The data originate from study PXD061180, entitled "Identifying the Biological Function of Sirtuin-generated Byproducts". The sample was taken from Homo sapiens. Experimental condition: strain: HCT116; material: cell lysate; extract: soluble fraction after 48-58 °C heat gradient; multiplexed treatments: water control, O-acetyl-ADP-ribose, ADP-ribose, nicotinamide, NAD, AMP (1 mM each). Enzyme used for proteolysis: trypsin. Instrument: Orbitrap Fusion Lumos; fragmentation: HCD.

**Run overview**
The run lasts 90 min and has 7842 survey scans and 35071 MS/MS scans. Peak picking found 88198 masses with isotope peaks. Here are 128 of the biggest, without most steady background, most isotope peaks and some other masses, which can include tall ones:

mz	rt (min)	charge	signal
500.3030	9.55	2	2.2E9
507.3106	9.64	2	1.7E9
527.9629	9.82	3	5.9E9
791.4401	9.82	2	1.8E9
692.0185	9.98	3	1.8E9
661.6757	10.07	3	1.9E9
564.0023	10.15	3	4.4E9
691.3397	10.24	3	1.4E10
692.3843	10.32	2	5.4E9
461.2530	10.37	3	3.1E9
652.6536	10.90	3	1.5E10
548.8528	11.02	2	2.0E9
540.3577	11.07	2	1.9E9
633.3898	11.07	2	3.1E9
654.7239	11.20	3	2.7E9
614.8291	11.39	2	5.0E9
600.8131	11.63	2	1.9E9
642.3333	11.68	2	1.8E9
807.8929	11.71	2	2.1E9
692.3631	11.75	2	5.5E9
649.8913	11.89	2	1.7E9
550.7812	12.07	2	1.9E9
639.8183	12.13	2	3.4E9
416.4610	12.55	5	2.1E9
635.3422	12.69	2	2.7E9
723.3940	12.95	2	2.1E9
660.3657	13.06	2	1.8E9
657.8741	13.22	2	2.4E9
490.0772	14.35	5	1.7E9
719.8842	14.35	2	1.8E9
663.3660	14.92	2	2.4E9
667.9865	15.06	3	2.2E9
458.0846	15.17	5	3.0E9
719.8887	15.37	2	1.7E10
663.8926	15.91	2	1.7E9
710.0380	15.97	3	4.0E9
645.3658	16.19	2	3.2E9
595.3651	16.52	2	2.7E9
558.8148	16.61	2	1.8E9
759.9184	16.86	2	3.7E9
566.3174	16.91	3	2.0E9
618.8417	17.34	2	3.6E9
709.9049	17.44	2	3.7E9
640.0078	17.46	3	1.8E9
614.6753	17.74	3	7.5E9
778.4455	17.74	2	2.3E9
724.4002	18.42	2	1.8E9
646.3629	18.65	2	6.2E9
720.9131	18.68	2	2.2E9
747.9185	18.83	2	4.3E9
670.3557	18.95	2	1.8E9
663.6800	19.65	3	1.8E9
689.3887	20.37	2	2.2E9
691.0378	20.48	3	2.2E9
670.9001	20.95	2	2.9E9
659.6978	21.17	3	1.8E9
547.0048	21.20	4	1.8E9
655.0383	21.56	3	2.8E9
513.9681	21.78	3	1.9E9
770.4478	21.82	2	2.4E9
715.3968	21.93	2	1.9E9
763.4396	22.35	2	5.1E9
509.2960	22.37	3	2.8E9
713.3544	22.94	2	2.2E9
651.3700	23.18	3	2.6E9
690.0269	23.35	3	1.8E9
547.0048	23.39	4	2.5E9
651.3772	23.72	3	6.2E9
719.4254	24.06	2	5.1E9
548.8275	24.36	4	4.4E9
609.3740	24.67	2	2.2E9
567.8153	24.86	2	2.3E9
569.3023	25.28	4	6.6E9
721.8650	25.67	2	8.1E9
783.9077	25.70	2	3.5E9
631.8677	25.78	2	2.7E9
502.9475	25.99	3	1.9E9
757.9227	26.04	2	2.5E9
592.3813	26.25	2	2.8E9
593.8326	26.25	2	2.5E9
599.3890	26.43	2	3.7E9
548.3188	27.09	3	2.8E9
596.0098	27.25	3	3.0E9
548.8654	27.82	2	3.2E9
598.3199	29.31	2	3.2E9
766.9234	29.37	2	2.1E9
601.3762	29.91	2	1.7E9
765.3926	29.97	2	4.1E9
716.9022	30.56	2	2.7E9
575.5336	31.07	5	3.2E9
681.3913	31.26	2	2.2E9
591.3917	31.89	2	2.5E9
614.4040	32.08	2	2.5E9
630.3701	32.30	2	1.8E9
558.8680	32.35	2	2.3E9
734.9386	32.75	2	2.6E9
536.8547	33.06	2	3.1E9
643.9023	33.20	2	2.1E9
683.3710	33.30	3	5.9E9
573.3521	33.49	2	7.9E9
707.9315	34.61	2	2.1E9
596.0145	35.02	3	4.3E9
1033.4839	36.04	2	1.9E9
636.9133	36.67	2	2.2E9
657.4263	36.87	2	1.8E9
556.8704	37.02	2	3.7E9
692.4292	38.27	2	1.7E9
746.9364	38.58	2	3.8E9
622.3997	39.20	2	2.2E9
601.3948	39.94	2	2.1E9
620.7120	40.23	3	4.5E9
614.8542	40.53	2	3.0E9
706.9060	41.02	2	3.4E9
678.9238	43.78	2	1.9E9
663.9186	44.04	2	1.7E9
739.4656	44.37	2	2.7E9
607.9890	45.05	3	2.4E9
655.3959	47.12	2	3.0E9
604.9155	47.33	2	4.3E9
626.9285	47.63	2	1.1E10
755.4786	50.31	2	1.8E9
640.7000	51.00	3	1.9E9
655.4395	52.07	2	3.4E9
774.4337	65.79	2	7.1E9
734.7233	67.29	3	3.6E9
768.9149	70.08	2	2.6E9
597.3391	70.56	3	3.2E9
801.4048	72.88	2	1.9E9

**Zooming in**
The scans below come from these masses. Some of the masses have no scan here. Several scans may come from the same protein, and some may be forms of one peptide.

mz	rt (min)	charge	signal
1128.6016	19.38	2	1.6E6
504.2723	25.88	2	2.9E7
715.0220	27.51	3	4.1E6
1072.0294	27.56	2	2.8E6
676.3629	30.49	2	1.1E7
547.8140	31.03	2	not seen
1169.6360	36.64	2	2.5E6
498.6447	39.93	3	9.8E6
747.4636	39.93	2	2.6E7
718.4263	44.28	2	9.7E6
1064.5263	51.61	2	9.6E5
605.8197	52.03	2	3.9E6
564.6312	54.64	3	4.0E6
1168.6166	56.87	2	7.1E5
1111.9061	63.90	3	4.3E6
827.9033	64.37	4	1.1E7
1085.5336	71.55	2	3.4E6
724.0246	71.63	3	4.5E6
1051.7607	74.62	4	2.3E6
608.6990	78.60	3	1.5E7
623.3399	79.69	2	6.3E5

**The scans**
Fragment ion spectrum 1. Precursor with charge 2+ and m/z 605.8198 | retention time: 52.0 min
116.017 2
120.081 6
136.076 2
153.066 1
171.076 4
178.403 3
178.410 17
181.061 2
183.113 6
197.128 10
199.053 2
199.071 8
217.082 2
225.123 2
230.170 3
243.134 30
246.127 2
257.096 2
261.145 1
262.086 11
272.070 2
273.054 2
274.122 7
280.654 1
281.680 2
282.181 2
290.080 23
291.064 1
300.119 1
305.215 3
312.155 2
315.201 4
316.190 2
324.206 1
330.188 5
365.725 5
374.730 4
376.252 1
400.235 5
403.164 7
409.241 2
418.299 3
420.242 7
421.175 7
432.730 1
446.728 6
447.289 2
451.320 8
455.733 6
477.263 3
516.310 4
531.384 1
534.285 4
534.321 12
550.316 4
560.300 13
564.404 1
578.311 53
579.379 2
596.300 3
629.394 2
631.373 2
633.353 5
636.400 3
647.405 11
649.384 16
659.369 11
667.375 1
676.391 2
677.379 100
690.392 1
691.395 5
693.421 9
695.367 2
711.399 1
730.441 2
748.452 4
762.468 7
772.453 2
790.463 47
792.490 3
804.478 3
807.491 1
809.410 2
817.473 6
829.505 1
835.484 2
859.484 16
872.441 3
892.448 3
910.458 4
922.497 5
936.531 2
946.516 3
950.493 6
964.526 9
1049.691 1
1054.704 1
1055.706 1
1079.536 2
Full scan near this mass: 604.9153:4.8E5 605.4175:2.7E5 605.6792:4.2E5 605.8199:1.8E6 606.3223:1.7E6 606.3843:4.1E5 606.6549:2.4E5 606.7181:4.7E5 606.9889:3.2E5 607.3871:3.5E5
Identified fragments: 261.145 y2 | 421.175 y3 | 420.242 b1 | 477.263 b2 | 578.311 b3 | 677.379 b4 | 790.463 b5 | 950.493 b6 | 1079.536 b7 | 243.134 y2-H2O | 403.164 y3-H2O | 560.300 b3-H2O | 659.369 b4-H2O | 772.453 b5-H2O | 550.316 a3 | 649.384 a4 | 762.468 a5 | 922.497 a6 | 246.127 int LC(+57.02)-CO | 262.086 int C(+57.02)E-CO | 272.070 int C(+57.02)E-H2O | 274.122 int LC(+57.02) | 290.080 int C(+57.02)E | 305.215 tag ion
Best match: (+304.21)-DGTVLC(+57.02)EL
How sure: 99%

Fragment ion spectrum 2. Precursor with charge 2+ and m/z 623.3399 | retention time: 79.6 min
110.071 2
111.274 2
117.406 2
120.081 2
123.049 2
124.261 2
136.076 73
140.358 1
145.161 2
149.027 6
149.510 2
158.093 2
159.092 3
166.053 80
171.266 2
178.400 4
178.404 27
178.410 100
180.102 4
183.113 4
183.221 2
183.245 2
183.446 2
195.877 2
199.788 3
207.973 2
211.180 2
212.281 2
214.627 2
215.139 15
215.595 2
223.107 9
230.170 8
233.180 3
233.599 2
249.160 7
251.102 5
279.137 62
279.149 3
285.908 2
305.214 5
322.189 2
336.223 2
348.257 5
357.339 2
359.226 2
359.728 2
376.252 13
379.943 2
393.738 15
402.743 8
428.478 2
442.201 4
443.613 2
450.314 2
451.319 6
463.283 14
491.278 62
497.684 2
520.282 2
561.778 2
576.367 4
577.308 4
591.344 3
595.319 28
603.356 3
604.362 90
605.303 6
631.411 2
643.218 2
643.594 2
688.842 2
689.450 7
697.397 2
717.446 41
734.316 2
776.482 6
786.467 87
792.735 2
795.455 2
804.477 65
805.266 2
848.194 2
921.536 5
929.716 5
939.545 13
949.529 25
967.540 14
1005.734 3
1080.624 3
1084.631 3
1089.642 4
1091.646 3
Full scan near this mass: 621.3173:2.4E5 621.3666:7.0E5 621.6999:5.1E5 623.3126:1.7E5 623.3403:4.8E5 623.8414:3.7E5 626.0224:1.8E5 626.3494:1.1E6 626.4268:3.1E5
Identified fragments: 166.053 y1 | 279.137 y2 | 442.201 y3 | 376.252 b1 | 491.278 b2 | 604.362 b3 | 717.446 b4 | 804.477 b5 | 967.540 b6 | 1080.624 b7 | 215.139 y2-CH4SO | 786.467 b5-H2O | 949.529 b6-H2O | 348.257 a1 | 463.283 a2 | 576.367 a3 | 689.450 a4 | 776.482 a5 | 939.545 a6 | 591.344 parent-CH4SO(2+) | 223.107 int SY-CO | 251.102 int SY | 136.076 imm(Y) | 305.214 tag ion
Best match: (+304.21)-ADLISYLM(+15.99)
How sure: 99%

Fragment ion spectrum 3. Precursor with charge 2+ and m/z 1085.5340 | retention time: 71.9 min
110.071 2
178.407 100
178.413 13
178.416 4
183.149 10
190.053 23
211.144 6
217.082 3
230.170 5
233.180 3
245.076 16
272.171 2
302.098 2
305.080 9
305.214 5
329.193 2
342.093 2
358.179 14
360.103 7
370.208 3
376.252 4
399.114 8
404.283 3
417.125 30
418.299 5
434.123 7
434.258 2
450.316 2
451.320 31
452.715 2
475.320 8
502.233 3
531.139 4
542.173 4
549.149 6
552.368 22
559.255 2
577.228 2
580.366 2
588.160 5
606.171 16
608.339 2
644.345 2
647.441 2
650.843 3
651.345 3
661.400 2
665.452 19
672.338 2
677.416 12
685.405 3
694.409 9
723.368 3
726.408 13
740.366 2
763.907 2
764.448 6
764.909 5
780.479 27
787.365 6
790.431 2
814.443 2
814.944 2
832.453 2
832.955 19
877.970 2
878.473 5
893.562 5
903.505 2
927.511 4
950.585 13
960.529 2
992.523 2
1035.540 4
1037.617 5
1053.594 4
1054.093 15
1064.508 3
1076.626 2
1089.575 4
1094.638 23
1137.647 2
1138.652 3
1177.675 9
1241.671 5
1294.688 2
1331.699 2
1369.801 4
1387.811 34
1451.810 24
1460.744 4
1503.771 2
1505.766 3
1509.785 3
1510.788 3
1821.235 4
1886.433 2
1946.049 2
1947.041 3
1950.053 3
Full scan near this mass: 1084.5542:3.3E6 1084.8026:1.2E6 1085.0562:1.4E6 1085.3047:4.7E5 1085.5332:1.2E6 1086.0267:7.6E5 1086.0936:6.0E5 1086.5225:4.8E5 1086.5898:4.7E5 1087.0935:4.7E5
Identified fragments: 451.320 y1 | 552.368 y2 | 665.452 y3 | 780.479 y4 | 893.562 y5 | 950.585 y6 | 1037.617 y7 | 1094.638 y8 | 1241.671 y9 | 1451.810 y11 | 726.408 y11(2+) | 190.053 b1 | 305.080 b2 | 434.123 b3 | 549.149 b4 | 606.171 b5 | 647.441 y3-H2O | 1076.626 y8-H2O | 1177.675 y9-CH4SO | 1387.811 y11-CH4SO | 694.409 y11-CH4SO(2+) | 531.139 b4-H2O | 542.173 b5-CH4SO | 588.160 b5-H2O | 302.098 int EDG | 342.093 int DED-H2O | 358.179 int PLM(+15.99) | 360.103 int DED | 417.125 int DEDG | 502.233 int PLM(+15.99)GS | 559.255 int PLM(+15.99)GSG | 305.214 tag ion
Best match: (+42.01)-M(+15.99)DEDGLPLM(+15.99)GSGIDLTK(+304.21)
How sure: 99%

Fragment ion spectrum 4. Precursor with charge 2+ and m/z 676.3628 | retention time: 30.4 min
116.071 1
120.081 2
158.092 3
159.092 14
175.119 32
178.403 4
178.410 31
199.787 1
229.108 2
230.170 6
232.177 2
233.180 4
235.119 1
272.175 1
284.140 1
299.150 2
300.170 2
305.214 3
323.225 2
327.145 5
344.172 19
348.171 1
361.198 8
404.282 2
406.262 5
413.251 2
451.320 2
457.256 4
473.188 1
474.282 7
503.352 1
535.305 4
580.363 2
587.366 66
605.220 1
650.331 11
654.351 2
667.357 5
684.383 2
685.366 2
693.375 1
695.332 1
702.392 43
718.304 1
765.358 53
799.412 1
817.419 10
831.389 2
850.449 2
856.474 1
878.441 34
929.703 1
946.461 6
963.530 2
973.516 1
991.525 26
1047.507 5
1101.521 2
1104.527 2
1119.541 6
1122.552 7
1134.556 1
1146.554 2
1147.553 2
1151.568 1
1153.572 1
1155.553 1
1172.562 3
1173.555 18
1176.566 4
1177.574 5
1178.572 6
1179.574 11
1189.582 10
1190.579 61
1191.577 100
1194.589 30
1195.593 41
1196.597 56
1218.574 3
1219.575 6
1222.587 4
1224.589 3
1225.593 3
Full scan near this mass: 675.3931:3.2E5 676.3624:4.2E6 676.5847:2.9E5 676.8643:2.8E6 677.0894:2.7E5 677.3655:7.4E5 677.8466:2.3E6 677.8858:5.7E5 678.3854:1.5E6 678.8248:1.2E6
Identified fragments: 175.119 y1 | 361.198 y2 | 474.282 y3 | 587.366 y4 | 702.392 y5 | 817.419 y6 | 946.461 y7 | 406.262 b1 | 535.305 b2 | 650.331 b3 | 765.358 b4 | 878.441 b5 | 991.525 b6 | 158.092 y1-NH3 | 344.172 y2-NH3 | 457.256 y3-NH3 | 684.383 y5-H2O | 685.366 y5-NH3 | 799.412 y6-H2O | 973.516 b6-H2O | 850.449 a5 | 963.530 a6 | 667.357 parent-H2O(2+) | 272.175 int IW-CO | 300.170 int IW | 413.251 int IIW | 473.188 int EDDI | 159.092 imm(W) | 305.214 tag ion
Best match: (+304.21)-TEDDIIWR
How sure: 99%

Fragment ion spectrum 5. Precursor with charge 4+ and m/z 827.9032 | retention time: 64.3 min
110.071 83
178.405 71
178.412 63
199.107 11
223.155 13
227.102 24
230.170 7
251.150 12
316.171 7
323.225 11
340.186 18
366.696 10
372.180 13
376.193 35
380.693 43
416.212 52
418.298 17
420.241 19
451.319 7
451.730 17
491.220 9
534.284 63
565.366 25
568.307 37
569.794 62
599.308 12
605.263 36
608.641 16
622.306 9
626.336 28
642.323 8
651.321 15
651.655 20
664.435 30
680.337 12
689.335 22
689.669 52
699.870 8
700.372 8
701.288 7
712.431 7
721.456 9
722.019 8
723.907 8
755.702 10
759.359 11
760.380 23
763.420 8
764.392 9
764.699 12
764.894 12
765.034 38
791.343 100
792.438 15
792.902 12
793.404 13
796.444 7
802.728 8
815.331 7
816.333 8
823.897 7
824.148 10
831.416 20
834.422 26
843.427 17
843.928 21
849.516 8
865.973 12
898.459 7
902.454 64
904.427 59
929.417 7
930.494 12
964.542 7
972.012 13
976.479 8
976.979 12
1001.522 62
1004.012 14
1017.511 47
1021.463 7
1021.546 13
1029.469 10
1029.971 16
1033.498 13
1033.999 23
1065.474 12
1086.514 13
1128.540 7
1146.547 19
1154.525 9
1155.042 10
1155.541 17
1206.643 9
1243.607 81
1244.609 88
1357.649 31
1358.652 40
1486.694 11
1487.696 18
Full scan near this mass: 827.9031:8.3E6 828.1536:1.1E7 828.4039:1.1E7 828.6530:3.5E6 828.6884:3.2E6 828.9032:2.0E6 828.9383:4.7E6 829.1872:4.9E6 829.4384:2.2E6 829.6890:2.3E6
Identified fragments: 376.193 y3 | 491.220 y4 | 605.263 y5 | 791.343 y6 | 904.427 y7 | 1017.511 y8 | 1146.547 y9 | 1243.607 y10 | 622.306 y10(2+) | 1357.649 y11 | 1486.694 y12 | 1029.469 y17(2+) | 420.241 b1 | 534.284 b2 | 760.380 b4 | 831.416 b5 | 902.454 b6 | 1001.522 b7 | 569.794 b8(2+) | 626.336 b9(2+) | 699.870 b10(2+) | 764.392 b11(2+) | 792.902 b12(2+) | 843.427 b13(2+) | 976.479 b15(2+) | 651.321 b15(3+) | 1033.498 b16(2+) | 689.335 b16(3+) | 764.699 b18(3+) | 1128.540 y9-H2O | 834.422 b13-H2O(2+) | 199.107 int PE-CO | 223.155 int HI-CO | 227.102 int PE | 251.150 int HI | 340.186 int PEL | 110.071 imm(H) | 651.655 b15(3+)+i | 689.669 b16(3+)+i | 700.372 b10(2+)+i | 764.894 b11(2+)+i | 793.404 b12(2+)+i | 843.928 b13(2+)+i | 976.979 b15(2+)+i | 1029.971 y17(2+)+i | 1033.999 b16(2+)+i | 1244.609 y10+i | 1358.652 y11+i | 1487.696 y12+i
Best match: (+304.21)-DNPEAAVHIFEGTHENPELIWNDNSR
How sure: 99%

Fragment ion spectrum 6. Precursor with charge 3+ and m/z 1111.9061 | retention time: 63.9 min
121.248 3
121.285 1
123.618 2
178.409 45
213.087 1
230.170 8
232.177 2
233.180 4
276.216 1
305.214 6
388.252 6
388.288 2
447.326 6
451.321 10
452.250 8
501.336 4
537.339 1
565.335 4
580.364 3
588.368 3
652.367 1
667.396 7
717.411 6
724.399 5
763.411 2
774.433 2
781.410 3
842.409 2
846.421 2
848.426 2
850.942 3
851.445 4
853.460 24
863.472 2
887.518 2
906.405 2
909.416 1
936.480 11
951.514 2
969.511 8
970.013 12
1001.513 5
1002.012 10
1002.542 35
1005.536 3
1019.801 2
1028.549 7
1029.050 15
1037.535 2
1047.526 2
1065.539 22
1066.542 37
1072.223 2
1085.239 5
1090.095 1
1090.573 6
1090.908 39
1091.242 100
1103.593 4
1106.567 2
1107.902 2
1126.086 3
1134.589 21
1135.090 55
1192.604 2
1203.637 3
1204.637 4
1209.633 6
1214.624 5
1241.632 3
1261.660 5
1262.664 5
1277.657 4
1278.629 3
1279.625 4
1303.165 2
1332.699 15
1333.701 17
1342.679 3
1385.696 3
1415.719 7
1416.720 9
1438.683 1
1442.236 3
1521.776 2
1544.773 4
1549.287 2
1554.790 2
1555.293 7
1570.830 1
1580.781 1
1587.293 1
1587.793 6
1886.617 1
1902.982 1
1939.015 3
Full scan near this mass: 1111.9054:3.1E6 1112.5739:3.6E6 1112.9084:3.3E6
Identified fragments: 451.321 y1 | 580.364 y2 | 667.396 y3 | 853.460 y5 | 1065.539 y7 | 1261.660 y9 | 1332.699 y10 | 1544.773 y12 | 850.942 y13(2+) | 1028.549 y16(2+) | 1134.589 y18(2+) | 452.250 b1 | 565.335 b2 | 652.367 b3 | 781.410 b4 | 951.514 b6 | 1066.542 b7 | 1278.629 b9 | 1001.513 b15(2+) | 1135.090 b18(2+) | 1047.526 y7-H2O | 501.336 b2-CH4SO | 588.368 b3-CH4SO | 717.411 b4-CH4SO | 774.433 b5-CH4SO | 887.518 b6-CH4SO | 1002.542 b7-CH4SO | 1214.624 b9-CH4SO | 1126.086 b18-H2O(2+) | 537.339 a2 | 1090.573 parent-CH4SO(3+) | 724.399 int PDLLER | 305.214 tag ion | 851.445 y13(2+)+i | 1002.012 b15(2+)+i | 1029.050 y16(2+)+i | 1262.664 y9+i | 1279.625 b9+i | 1333.701 y10+i
Best match: (+304.21)-M(+15.99)ISEGLDPDLLERPDAPVPDGESEK(+304.21)
How sure: 99%

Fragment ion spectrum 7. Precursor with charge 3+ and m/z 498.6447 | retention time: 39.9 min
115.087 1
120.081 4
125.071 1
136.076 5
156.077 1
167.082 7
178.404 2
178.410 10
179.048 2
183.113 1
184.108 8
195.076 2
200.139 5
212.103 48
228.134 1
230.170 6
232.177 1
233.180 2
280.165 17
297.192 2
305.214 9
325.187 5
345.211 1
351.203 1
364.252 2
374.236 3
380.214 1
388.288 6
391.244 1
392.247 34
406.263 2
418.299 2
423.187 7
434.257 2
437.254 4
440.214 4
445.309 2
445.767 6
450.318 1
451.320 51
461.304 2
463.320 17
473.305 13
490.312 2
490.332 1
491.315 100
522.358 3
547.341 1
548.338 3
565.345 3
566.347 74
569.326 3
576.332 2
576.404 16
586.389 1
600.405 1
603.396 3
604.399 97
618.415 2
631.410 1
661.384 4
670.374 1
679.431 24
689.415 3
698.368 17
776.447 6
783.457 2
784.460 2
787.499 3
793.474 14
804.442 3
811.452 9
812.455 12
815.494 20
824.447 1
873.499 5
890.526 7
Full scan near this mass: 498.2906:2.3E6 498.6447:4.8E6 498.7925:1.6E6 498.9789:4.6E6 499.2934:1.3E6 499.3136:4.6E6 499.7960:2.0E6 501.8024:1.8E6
Identified fragments: 451.320 y1 | 566.347 y2 | 679.431 y3 | 793.474 y4 | 890.526 y5 | 445.767 y5(2+) | 392.247 b1 | 491.315 b2 | 604.399 b3 | 815.494 b5 | 548.338 y2-H2O | 776.447 y4-NH3 | 873.499 y5-NH3 | 437.254 y5-NH3(2+) | 473.305 b2-H2O | 586.389 b3-H2O | 364.252 a1 | 463.320 a2 | 576.404 a3 | 787.499 a5 | 184.108 int PN-CO | 200.139 int NI-CO | 212.103 int PN | 228.134 int NI | 325.187 int IPN | 440.214 int PNID | 305.214 tag ion
Best match: (+304.21)-SVIPNIDK(+304.21)
How sure: 99%

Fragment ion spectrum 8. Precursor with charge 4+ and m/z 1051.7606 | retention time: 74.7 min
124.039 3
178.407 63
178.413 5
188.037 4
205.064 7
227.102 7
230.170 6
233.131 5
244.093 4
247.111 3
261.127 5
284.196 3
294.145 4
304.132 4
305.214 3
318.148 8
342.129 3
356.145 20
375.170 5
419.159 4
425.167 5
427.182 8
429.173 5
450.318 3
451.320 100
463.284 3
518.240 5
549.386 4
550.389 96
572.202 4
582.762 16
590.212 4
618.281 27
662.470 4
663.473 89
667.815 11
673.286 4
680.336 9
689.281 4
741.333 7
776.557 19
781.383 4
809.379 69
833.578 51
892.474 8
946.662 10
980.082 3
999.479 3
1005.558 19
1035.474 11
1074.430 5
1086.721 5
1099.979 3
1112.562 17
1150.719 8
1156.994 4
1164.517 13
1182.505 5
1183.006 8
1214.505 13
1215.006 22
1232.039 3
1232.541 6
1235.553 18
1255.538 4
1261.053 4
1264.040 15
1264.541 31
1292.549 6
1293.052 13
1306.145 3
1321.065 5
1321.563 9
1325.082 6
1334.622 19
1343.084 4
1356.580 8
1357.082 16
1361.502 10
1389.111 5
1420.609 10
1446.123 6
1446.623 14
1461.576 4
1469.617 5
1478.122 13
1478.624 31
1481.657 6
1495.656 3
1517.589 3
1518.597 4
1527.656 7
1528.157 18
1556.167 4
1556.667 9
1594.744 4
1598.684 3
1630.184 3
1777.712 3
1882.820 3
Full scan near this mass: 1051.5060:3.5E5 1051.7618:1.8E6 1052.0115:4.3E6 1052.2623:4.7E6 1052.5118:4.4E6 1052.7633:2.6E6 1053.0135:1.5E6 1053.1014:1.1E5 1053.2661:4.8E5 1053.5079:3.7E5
Identified fragments: 451.320 y1 | 550.389 y2 | 663.473 y3 | 776.557 y4 | 833.578 y5 | 946.662 y6 | 1150.719 y8 | 463.284 b2 | 680.336 b4 | 809.379 b5 | 1035.474 b7 | 1164.517 b8 | 1235.553 b9 | 1334.622 b10 | 1481.657 b11 | 1594.744 b12 | 1156.994 b18(2+) | 1214.505 b19(2+) | 1264.040 b20(2+) | 1292.549 b21(2+) | 1321.065 b22(2+) | 1356.580 b23(2+) | 1420.609 b24(2+) | 1478.122 b25(2+) | 1527.656 b26(2+) | 1556.167 b27(2+) | 1086.721 y8-CH4SO | 1469.617 b25-NH3(2+) | 781.383 a5 | 205.064 int GM(+15.99) | 227.102 int EP | 233.131 int M(+15.99)I-CO | 244.093 int QD | 247.111 int VM(+15.99) | 261.127 int M(+15.99)I | 284.196 int LGI | 304.132 int VGM(+15.99) | 318.148 int AVM(+15.99) | 356.145 int EPE | 375.170 int GM(+15.99)LG | 419.159 int DVGM(+15.99) | 427.182 int PEEA | 673.286 int PEEAVM(+15.99) | 305.214 tag ion | 1215.006 b19(2+)+i | 1264.541 b20(2+)+i | 1293.052 b21(2+)+i | 1321.563 b22(2+)+i | 1357.082 b23(2+)+i | 1478.624 b25(2+)+i | 1528.157 b26(2+)+i | 1556.667 b27(2+)+i
Best match: (+304.21)-GTGC(+57.02)EPEEAVM(+15.99)IGDDC(+57.02)RDDVGGAQDVGM(+15.99)LGILVK(+304.21)
How sure: 99%

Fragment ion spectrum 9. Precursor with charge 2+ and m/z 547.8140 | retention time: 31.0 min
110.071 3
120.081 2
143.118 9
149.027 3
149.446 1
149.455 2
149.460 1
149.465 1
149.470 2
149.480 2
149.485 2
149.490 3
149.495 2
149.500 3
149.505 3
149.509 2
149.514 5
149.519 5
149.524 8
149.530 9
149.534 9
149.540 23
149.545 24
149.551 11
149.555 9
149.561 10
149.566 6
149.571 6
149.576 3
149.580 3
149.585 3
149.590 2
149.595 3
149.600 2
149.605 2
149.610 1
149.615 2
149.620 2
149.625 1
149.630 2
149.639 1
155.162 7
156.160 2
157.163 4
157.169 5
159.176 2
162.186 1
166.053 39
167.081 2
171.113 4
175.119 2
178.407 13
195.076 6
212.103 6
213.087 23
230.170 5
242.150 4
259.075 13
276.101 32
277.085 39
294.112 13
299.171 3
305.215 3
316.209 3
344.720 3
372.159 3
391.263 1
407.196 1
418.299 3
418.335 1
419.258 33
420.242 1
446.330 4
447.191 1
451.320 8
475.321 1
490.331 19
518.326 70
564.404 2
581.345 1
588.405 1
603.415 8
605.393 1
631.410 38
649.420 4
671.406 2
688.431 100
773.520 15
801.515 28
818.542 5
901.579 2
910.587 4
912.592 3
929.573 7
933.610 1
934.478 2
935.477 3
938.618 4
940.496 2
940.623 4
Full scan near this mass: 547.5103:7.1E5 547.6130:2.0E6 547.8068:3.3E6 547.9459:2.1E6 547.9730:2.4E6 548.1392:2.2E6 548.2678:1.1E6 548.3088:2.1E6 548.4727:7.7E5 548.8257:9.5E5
Identified fragments: 166.053 y1 | 294.112 y2 | 407.196 y3 | 419.258 b1 | 518.326 b2 | 631.410 b3 | 688.431 b4 | 801.515 b5 | 929.573 b6 | 276.101 y2-H2O | 277.085 y2-NH3 | 447.191 y4-NH3 | 671.406 b4-NH3 | 391.263 a1 | 490.331 a2 | 603.415 a3 | 773.520 a5 | 901.579 a6 | 143.118 int IG-CO | 171.113 int IG | 242.150 int LQ | 299.171 int GLQ | 305.215 tag ion
Best match: (+304.21)-NVIGLQM(+15.99)
How sure: 99%

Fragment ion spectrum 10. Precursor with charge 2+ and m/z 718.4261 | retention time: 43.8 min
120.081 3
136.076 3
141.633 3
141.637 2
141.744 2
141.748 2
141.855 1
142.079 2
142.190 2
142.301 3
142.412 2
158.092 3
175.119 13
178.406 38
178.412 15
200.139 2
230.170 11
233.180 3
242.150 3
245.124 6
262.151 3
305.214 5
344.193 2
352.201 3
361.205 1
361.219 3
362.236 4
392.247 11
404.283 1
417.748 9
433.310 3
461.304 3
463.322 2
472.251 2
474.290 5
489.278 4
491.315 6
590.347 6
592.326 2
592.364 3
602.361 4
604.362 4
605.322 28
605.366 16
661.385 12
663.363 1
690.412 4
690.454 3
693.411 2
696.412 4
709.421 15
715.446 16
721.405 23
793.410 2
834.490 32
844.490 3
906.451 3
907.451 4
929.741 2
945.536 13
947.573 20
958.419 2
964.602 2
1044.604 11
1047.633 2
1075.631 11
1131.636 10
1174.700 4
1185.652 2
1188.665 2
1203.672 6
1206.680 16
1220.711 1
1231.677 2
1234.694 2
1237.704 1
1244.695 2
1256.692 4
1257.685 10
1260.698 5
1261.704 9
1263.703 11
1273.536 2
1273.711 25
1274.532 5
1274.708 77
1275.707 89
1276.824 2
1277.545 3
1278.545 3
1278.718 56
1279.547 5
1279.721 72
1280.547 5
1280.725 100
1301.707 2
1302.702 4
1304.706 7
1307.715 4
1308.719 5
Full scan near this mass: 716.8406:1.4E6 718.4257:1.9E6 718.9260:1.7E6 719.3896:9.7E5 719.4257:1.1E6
Identified fragments: 175.119 y1 | 262.151 y2 | 361.219 y3 | 602.361 y6 | 715.446 y7 | 844.490 y8 | 592.364 b2 | 721.405 b3 | 834.490 b4 | 1075.631 b7 | 1174.700 b8 | 1261.704 b9 | 158.092 y1-NH3 | 245.124 y2-NH3 | 344.193 y3-NH3 | 1244.695 b9-NH3 | 693.411 a3 | 1047.633 a7 | 709.421 parent-H2O(2+) | 305.214 tag ion
Best match: (+304.21)-MRELAAVVSR
How sure: 95%

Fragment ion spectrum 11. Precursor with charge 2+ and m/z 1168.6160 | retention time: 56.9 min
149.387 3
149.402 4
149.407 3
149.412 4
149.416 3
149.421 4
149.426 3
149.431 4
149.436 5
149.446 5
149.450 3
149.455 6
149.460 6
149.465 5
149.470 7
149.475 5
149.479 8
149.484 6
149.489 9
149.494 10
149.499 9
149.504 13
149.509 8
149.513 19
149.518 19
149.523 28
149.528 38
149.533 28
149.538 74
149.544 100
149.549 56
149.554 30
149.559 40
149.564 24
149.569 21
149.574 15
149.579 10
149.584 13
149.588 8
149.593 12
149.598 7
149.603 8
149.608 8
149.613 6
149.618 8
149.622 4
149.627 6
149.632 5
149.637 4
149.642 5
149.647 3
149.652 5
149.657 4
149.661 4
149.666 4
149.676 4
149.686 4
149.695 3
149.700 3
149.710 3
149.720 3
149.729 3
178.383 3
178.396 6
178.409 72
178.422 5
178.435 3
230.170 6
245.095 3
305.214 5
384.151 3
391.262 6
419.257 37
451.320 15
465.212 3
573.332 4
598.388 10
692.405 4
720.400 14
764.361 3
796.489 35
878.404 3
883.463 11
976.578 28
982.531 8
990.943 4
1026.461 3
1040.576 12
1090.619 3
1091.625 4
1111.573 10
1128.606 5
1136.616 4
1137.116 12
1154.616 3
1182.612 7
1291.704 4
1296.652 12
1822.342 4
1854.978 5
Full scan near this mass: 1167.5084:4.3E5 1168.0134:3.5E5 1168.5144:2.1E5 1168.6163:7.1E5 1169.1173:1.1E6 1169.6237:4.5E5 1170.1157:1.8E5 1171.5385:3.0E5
Identified fragments: 451.320 y1 | 598.388 y2 | 796.489 y4 | 1040.576 y6 | 1154.616 y7 | 419.257 b1 | 573.332 b3 | 720.400 b4 | 883.463 b5 | 982.531 b6 | 1111.573 b7 | 1182.612 b8 | 1296.652 b9 | 976.578 y6-CH4SO | 1090.619 y7-CH4SO | 1136.616 y7-H2O | 391.262 a1 | 692.405 a4 | 305.214 tag ion | 1091.625 y7-CH4SO+i
Best match: (+304.21)-NPGFYVEANPM(+15.99)PTFK(+304.21)
How sure: 99%

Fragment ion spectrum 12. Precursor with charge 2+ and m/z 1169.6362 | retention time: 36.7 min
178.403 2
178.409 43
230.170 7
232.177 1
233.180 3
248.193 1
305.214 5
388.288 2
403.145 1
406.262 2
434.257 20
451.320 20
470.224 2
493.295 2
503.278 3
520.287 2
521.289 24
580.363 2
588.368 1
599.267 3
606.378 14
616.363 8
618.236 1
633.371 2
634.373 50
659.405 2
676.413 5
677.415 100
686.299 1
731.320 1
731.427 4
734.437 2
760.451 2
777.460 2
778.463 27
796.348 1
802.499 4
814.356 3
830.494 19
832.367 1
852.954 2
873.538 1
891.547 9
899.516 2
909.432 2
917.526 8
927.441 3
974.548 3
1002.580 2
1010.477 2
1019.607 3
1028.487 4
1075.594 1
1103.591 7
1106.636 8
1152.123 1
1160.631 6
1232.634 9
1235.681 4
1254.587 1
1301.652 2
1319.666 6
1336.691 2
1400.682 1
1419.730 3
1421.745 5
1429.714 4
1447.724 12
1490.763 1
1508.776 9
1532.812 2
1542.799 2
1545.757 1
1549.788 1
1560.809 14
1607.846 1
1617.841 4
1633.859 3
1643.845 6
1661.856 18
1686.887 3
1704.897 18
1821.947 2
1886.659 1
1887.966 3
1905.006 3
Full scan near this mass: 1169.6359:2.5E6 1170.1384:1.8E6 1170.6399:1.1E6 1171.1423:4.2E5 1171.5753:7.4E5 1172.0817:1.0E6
Identified fragments: 451.320 y1 | 580.363 y2 | 677.415 y3 | 778.463 y4 | 891.547 y5 | 1019.607 y6 | 1106.636 y7 | 1235.681 y8 | 1421.745 y10 | 1508.776 y11 | 1607.846 y12 | 1704.897 y13 | 852.954 y13(2+) | 1905.006 y15 | 434.257 b1 | 521.289 b2 | 634.373 b3 | 731.427 b4 | 830.494 b5 | 917.526 b6 | 974.548 b7 | 1103.591 b8 | 1232.634 b9 | 1319.666 b10 | 1447.724 b11 | 1560.809 b12 | 1661.856 b13 | 1887.966 b15 | 659.405 y3-H2O | 760.451 y4-H2O | 873.538 y5-H2O | 1002.580 y6-NH3 | 1490.763 y11-H2O | 1686.887 y13-H2O | 503.278 b2-H2O | 616.363 b3-H2O | 899.516 b6-H2O | 1301.652 b10-H2O | 1429.714 b11-H2O | 1542.799 b12-H2O | 1643.845 b13-H2O | 406.262 a1 | 493.295 a2 | 606.378 a3 | 802.499 a5 | 1075.594 a8 | 1419.730 a11 | 1532.812 a12 | 1633.859 a13 | 1160.631 parent-H2O(2+) | 403.145 int SGEE | 470.224 int PVSGE | 599.267 int PVSGEE | 305.214 tag ion
Best match: (+304.21)-ESLPVSGEESQLTPEK(+304.21)
How sure: 99%

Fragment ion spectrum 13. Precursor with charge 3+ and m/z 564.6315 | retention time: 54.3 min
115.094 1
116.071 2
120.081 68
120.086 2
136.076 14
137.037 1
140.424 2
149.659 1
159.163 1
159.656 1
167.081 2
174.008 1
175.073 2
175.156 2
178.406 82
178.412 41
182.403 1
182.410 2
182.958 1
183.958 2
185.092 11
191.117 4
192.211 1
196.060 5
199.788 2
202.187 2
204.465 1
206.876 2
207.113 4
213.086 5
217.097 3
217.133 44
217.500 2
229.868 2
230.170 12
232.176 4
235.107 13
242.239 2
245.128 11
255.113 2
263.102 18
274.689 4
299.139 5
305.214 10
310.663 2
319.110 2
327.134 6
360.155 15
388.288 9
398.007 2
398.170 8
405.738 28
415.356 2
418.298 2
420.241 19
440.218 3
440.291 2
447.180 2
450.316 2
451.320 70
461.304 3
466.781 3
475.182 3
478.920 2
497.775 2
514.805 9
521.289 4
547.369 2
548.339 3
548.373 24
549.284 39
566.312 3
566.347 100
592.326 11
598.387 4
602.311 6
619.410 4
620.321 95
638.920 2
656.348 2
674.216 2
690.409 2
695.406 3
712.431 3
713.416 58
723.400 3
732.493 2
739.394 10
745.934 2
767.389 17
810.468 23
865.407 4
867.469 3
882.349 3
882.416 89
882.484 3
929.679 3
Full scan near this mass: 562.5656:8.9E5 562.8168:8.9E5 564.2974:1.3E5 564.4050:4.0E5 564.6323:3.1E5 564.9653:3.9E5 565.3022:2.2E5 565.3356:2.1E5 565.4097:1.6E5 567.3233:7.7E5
Identified fragments: 451.320 y1 | 566.347 y2 | 713.416 y3 | 810.468 y4 | 405.738 y4(2+) | 420.241 b1 | 549.284 b2 | 620.321 b3 | 767.389 b4 | 882.416 b5 | 548.339 y2-H2O | 695.406 y3-H2O | 602.311 b3-H2O | 521.289 a2 | 592.326 a3 | 739.394 a4 | 185.092 int DP-CO | 213.086 int DP | 217.133 int PF-CO | 235.107 int FD-CO | 245.128 int PF | 263.102 int FD | 360.155 int FDP | 475.182 int DPFD | 120.081 imm(F) | 305.214 tag ion
Best match: (+304.21)-DEAFDPFDK(+304.21)
How sure: 99%

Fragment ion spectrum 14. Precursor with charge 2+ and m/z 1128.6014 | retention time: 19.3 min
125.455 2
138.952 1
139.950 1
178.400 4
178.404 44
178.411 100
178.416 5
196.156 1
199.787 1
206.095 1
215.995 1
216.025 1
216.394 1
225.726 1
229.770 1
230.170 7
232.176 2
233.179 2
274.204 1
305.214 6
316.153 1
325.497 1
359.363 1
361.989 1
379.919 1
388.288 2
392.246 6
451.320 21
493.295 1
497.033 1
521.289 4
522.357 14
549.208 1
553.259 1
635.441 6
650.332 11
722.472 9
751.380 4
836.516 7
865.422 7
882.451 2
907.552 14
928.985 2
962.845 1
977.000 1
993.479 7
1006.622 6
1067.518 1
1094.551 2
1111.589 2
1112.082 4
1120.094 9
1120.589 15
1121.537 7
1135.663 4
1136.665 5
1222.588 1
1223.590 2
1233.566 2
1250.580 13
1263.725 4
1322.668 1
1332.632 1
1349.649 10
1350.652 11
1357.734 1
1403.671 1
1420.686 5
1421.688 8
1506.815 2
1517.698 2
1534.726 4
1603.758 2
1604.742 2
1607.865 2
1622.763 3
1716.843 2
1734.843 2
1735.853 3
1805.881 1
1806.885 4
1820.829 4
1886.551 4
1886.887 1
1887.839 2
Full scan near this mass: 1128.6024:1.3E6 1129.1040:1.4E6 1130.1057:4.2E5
Identified fragments: 451.320 y1 | 522.357 y2 | 635.441 y3 | 722.472 y4 | 836.516 y5 | 907.552 y6 | 1006.622 y7 | 1135.663 y8 | 1263.725 y9 | 392.246 b1 | 521.289 b2 | 650.332 b3 | 751.380 b4 | 865.422 b5 | 993.479 b6 | 1121.537 b7 | 1250.580 b8 | 1349.649 b9 | 1420.686 b10 | 1534.726 b11 | 1734.843 b13 | 1805.881 b14 | 1332.632 b9-NH3 | 1403.671 b10-NH3 | 1517.698 b11-NH3 | 1603.758 b12-H2O | 1604.742 b12-NH3 | 1716.843 b13-H2O | 493.295 a2 | 1222.588 a8 | 1120.094 parent-NH3(2+) | 305.214 tag ion | 1120.589 parent-NH3(2+)+i | 1136.665 y8+i | 1350.652 b9+i | 1421.688 b10+i | 1735.853 b13+i
Best match: (+304.21)-SEETNQQEVANSLAK(+304.21)
How sure: 99%

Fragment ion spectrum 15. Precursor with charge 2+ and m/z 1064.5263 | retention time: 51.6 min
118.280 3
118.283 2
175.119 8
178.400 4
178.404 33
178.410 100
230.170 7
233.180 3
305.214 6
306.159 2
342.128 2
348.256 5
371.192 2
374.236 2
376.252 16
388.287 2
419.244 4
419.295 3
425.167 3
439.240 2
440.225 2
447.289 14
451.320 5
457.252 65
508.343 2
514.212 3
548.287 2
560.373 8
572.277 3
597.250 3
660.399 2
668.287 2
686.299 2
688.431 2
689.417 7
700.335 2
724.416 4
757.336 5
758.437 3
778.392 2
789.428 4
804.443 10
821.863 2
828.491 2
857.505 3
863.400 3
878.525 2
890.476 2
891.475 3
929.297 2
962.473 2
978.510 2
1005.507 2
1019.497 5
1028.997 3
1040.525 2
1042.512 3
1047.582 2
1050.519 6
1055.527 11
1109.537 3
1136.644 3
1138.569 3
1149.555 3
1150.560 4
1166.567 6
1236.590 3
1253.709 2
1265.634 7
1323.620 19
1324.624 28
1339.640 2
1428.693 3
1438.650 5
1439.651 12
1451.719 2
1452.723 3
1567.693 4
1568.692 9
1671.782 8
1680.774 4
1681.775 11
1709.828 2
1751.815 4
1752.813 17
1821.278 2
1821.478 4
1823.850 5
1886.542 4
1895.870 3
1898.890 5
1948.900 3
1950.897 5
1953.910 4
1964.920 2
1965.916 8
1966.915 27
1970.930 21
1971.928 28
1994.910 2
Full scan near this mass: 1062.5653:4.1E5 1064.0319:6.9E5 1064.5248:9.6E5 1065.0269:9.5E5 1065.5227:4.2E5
Identified fragments: 175.119 y1 | 306.159 y2 | 419.244 y3 | 548.287 y4 | 789.428 y6 | 1005.507 y8 | 1149.555 y10 | 1236.590 y11 | 1323.620 y12 | 1438.650 y13 | 1567.693 y14 | 1680.774 y15 | 1751.815 y16 | 376.252 b1 | 447.289 b2 | 560.373 b3 | 689.417 b4 | 804.443 b5 | 891.475 b6 | 978.510 b7 | 1451.719 b12 | 348.256 a1 | 419.295 a2 | 1055.527 parent-NH3(2+) | 371.192 int ELQ | 305.214 tag ion | 1150.560 y10+i | 1324.624 y12+i | 1439.651 y13+i | 1452.723 b12+i | 1568.692 y14+i | 1681.775 y15+i | 1752.813 y16+i
Best match: (+304.21)-AALEDSSGSSELQEIMR picked at isotope +1
How sure: 90%

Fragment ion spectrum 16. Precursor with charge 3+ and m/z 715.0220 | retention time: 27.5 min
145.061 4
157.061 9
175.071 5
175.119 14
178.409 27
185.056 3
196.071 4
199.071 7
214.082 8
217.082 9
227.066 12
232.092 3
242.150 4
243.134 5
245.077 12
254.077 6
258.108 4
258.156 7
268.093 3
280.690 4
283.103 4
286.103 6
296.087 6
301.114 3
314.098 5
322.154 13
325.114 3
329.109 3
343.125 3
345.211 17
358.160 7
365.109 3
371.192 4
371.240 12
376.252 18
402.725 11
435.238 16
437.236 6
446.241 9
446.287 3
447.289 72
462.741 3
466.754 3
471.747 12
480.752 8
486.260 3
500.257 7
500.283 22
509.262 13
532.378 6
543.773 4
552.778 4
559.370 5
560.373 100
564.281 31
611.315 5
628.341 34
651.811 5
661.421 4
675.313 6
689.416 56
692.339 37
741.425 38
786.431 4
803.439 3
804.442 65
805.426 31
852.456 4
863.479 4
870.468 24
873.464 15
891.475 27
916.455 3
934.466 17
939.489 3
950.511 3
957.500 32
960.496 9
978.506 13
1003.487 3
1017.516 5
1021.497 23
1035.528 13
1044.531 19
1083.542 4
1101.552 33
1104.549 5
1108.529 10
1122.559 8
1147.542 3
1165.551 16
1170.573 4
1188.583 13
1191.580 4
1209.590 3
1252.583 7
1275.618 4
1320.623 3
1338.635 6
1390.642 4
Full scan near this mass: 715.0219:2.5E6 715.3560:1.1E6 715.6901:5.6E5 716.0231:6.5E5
Identified fragments: 175.119 y1 | 322.154 y2 | 435.238 y3 | 564.281 y4 | 692.339 y5 | 805.426 y6 | 934.466 y7 | 1021.497 y8 | 1108.529 y9 | 1165.551 y10 | 1252.583 y11 | 376.252 b1 | 447.289 b2 | 560.373 b3 | 689.416 b4 | 804.442 b5 | 891.475 b6 | 978.506 b7 | 1035.528 b8 | 1122.559 b9 | 1209.590 b10 | 1338.635 b11 | 258.156 y2-CH4SO | 371.240 y3-CH4SO | 500.283 y4-CH4SO | 628.341 y5-CH4SO | 675.313 y5-NH3 | 741.425 y6-CH4SO | 870.468 y7-CH4SO | 916.455 y7-H2O | 957.500 y8-CH4SO | 1003.487 y8-H2O | 1044.531 y9-CH4SO | 1101.552 y10-CH4SO | 1147.542 y10-H2O | 1188.583 y11-CH4SO | 1275.618 y12-CH4SO | 1390.642 y13-CH4SO | 786.431 b5-H2O | 873.464 b6-H2O | 960.496 b7-H2O | 1017.516 b8-H2O | 1104.549 b9-H2O | 1191.580 b10-H2O | 1320.623 b11-H2O | 532.378 a3 | 661.421 a4 | 863.479 a6 | 950.511 a7 | 145.061 int SG | 157.061 int SS-H2O | 175.071 int SS | 199.071 int SE-H2O | 214.082 int SSG-H2O | 217.082 int SE | 227.066 int ED-H2O | 232.092 int SSG | 242.150 int LQ | 243.134 int LE | 245.077 int ED | 258.108 int QE | 358.160 int LED | 371.192 int ELQ
Best match: (+304.21)-AALEDSSGSSELQEIM(+15.99)R
How sure: 99%

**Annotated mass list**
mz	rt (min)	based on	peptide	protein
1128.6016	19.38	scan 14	(+304.21)-SEETNQQEVANSLAK(+304.21)	DNAJC13
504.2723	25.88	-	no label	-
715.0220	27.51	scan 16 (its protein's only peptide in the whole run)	(+304.21)-AALEDSSGSSELQEIM(+15.99)R	EPS8 (rests on one peptide)
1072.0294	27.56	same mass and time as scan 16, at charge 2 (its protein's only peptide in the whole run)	(+304.21)-AALEDSSGSSELQEIM(+15.99)R	EPS8 (rests on one peptide)
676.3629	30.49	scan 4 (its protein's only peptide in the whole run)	(+304.21)-TEDDIIWR	CYB5R4 (rests on one peptide)
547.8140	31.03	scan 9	(+304.21)-NVIGLQM(+15.99)	TAGLN2 (or a close relative)
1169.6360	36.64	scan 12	(+304.21)-ESLPVSGEESQLTPEK(+304.21)	AKAP11
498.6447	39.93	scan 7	(+304.21)-SVIPNIDK(+304.21)	AKAP11
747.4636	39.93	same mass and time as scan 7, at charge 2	(+304.21)-SVIPNIDK(+304.21)	AKAP11
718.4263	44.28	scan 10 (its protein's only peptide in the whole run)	(+304.21)-MRELAAVVSR	KATNAL2 (rests on one peptide)
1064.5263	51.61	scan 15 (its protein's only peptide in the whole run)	(+304.21)-AALEDSSGSSELQEIMR picked at isotope +1	EPS8 (rests on one peptide)
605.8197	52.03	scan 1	(+304.21)-DGTVLC(+57.02)EL	TAGLN2
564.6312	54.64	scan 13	(+304.21)-DEAFDPFDK(+304.21)	PLCG1
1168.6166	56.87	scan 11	(+304.21)-NPGFYVEANPM(+15.99)PTFK(+304.21)	PLCG1
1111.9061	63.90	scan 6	(+304.21)-M(+15.99)ISEGLDPDLLERPDAPVPDGESEK(+304.21)	WASHC3
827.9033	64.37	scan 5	(+304.21)-DNPEAAVHIFEGTHENPELIWNDNSR	DNAJC13
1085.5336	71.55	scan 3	(+42.01)-M(+15.99)DEDGLPLM(+15.99)GSGIDLTK(+304.21)	WASHC3
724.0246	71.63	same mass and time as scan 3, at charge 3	(+42.01)-M(+15.99)DEDGLPLM(+15.99)GSGIDLTK(+304.21)	WASHC3
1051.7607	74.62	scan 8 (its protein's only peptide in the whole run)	(+304.21)-GTGC(+57.02)EPEEAVM(+15.99)IGDDC(+57.02)RDDVGGAQDVGM(+15.99)LGILVK(+304.21)	HDHD2 (rests on one peptide)
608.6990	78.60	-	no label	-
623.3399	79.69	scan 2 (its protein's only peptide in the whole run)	(+304.21)-ADLISYLM(+15.99)	TDP1 (rests on one peptide)

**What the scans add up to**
- Scans 1 and 9: 2 peptides of Transgelin-2 (TAGLN2, P37802). These scans cover residues 58-65 and 172-178 of its 199 residues. 1 of the peptides could also come from a close relative.
- Scans 3 and 6: 2 peptides of WASH complex subunit 3 (WASHC3, Q9Y3C0). These scans cover residues 1-17 and 156-180 of its 194 residues.
- Scans 5 and 14: 2 peptides of DnaJ homolog subfamily C member 13 (DNAJC13, O75165). These scans cover residues 1566-1580 and 1910-1935 of its 2243 residues.
- Scans 7 and 12: 2 peptides of A-kinase anchor protein 11 (AKAP11, Q9UKA4). These scans cover residues 956-963 and 969-984 of its 1901 residues.
- Scans 11 and 13: 2 peptides of 1-phosphatidylinositol 4,5-bisphosphate phosphodiesterase gamma-1 (PLCG1, P19174). These scans cover residues 779-793 and 1071-1079 of its 1290 residues.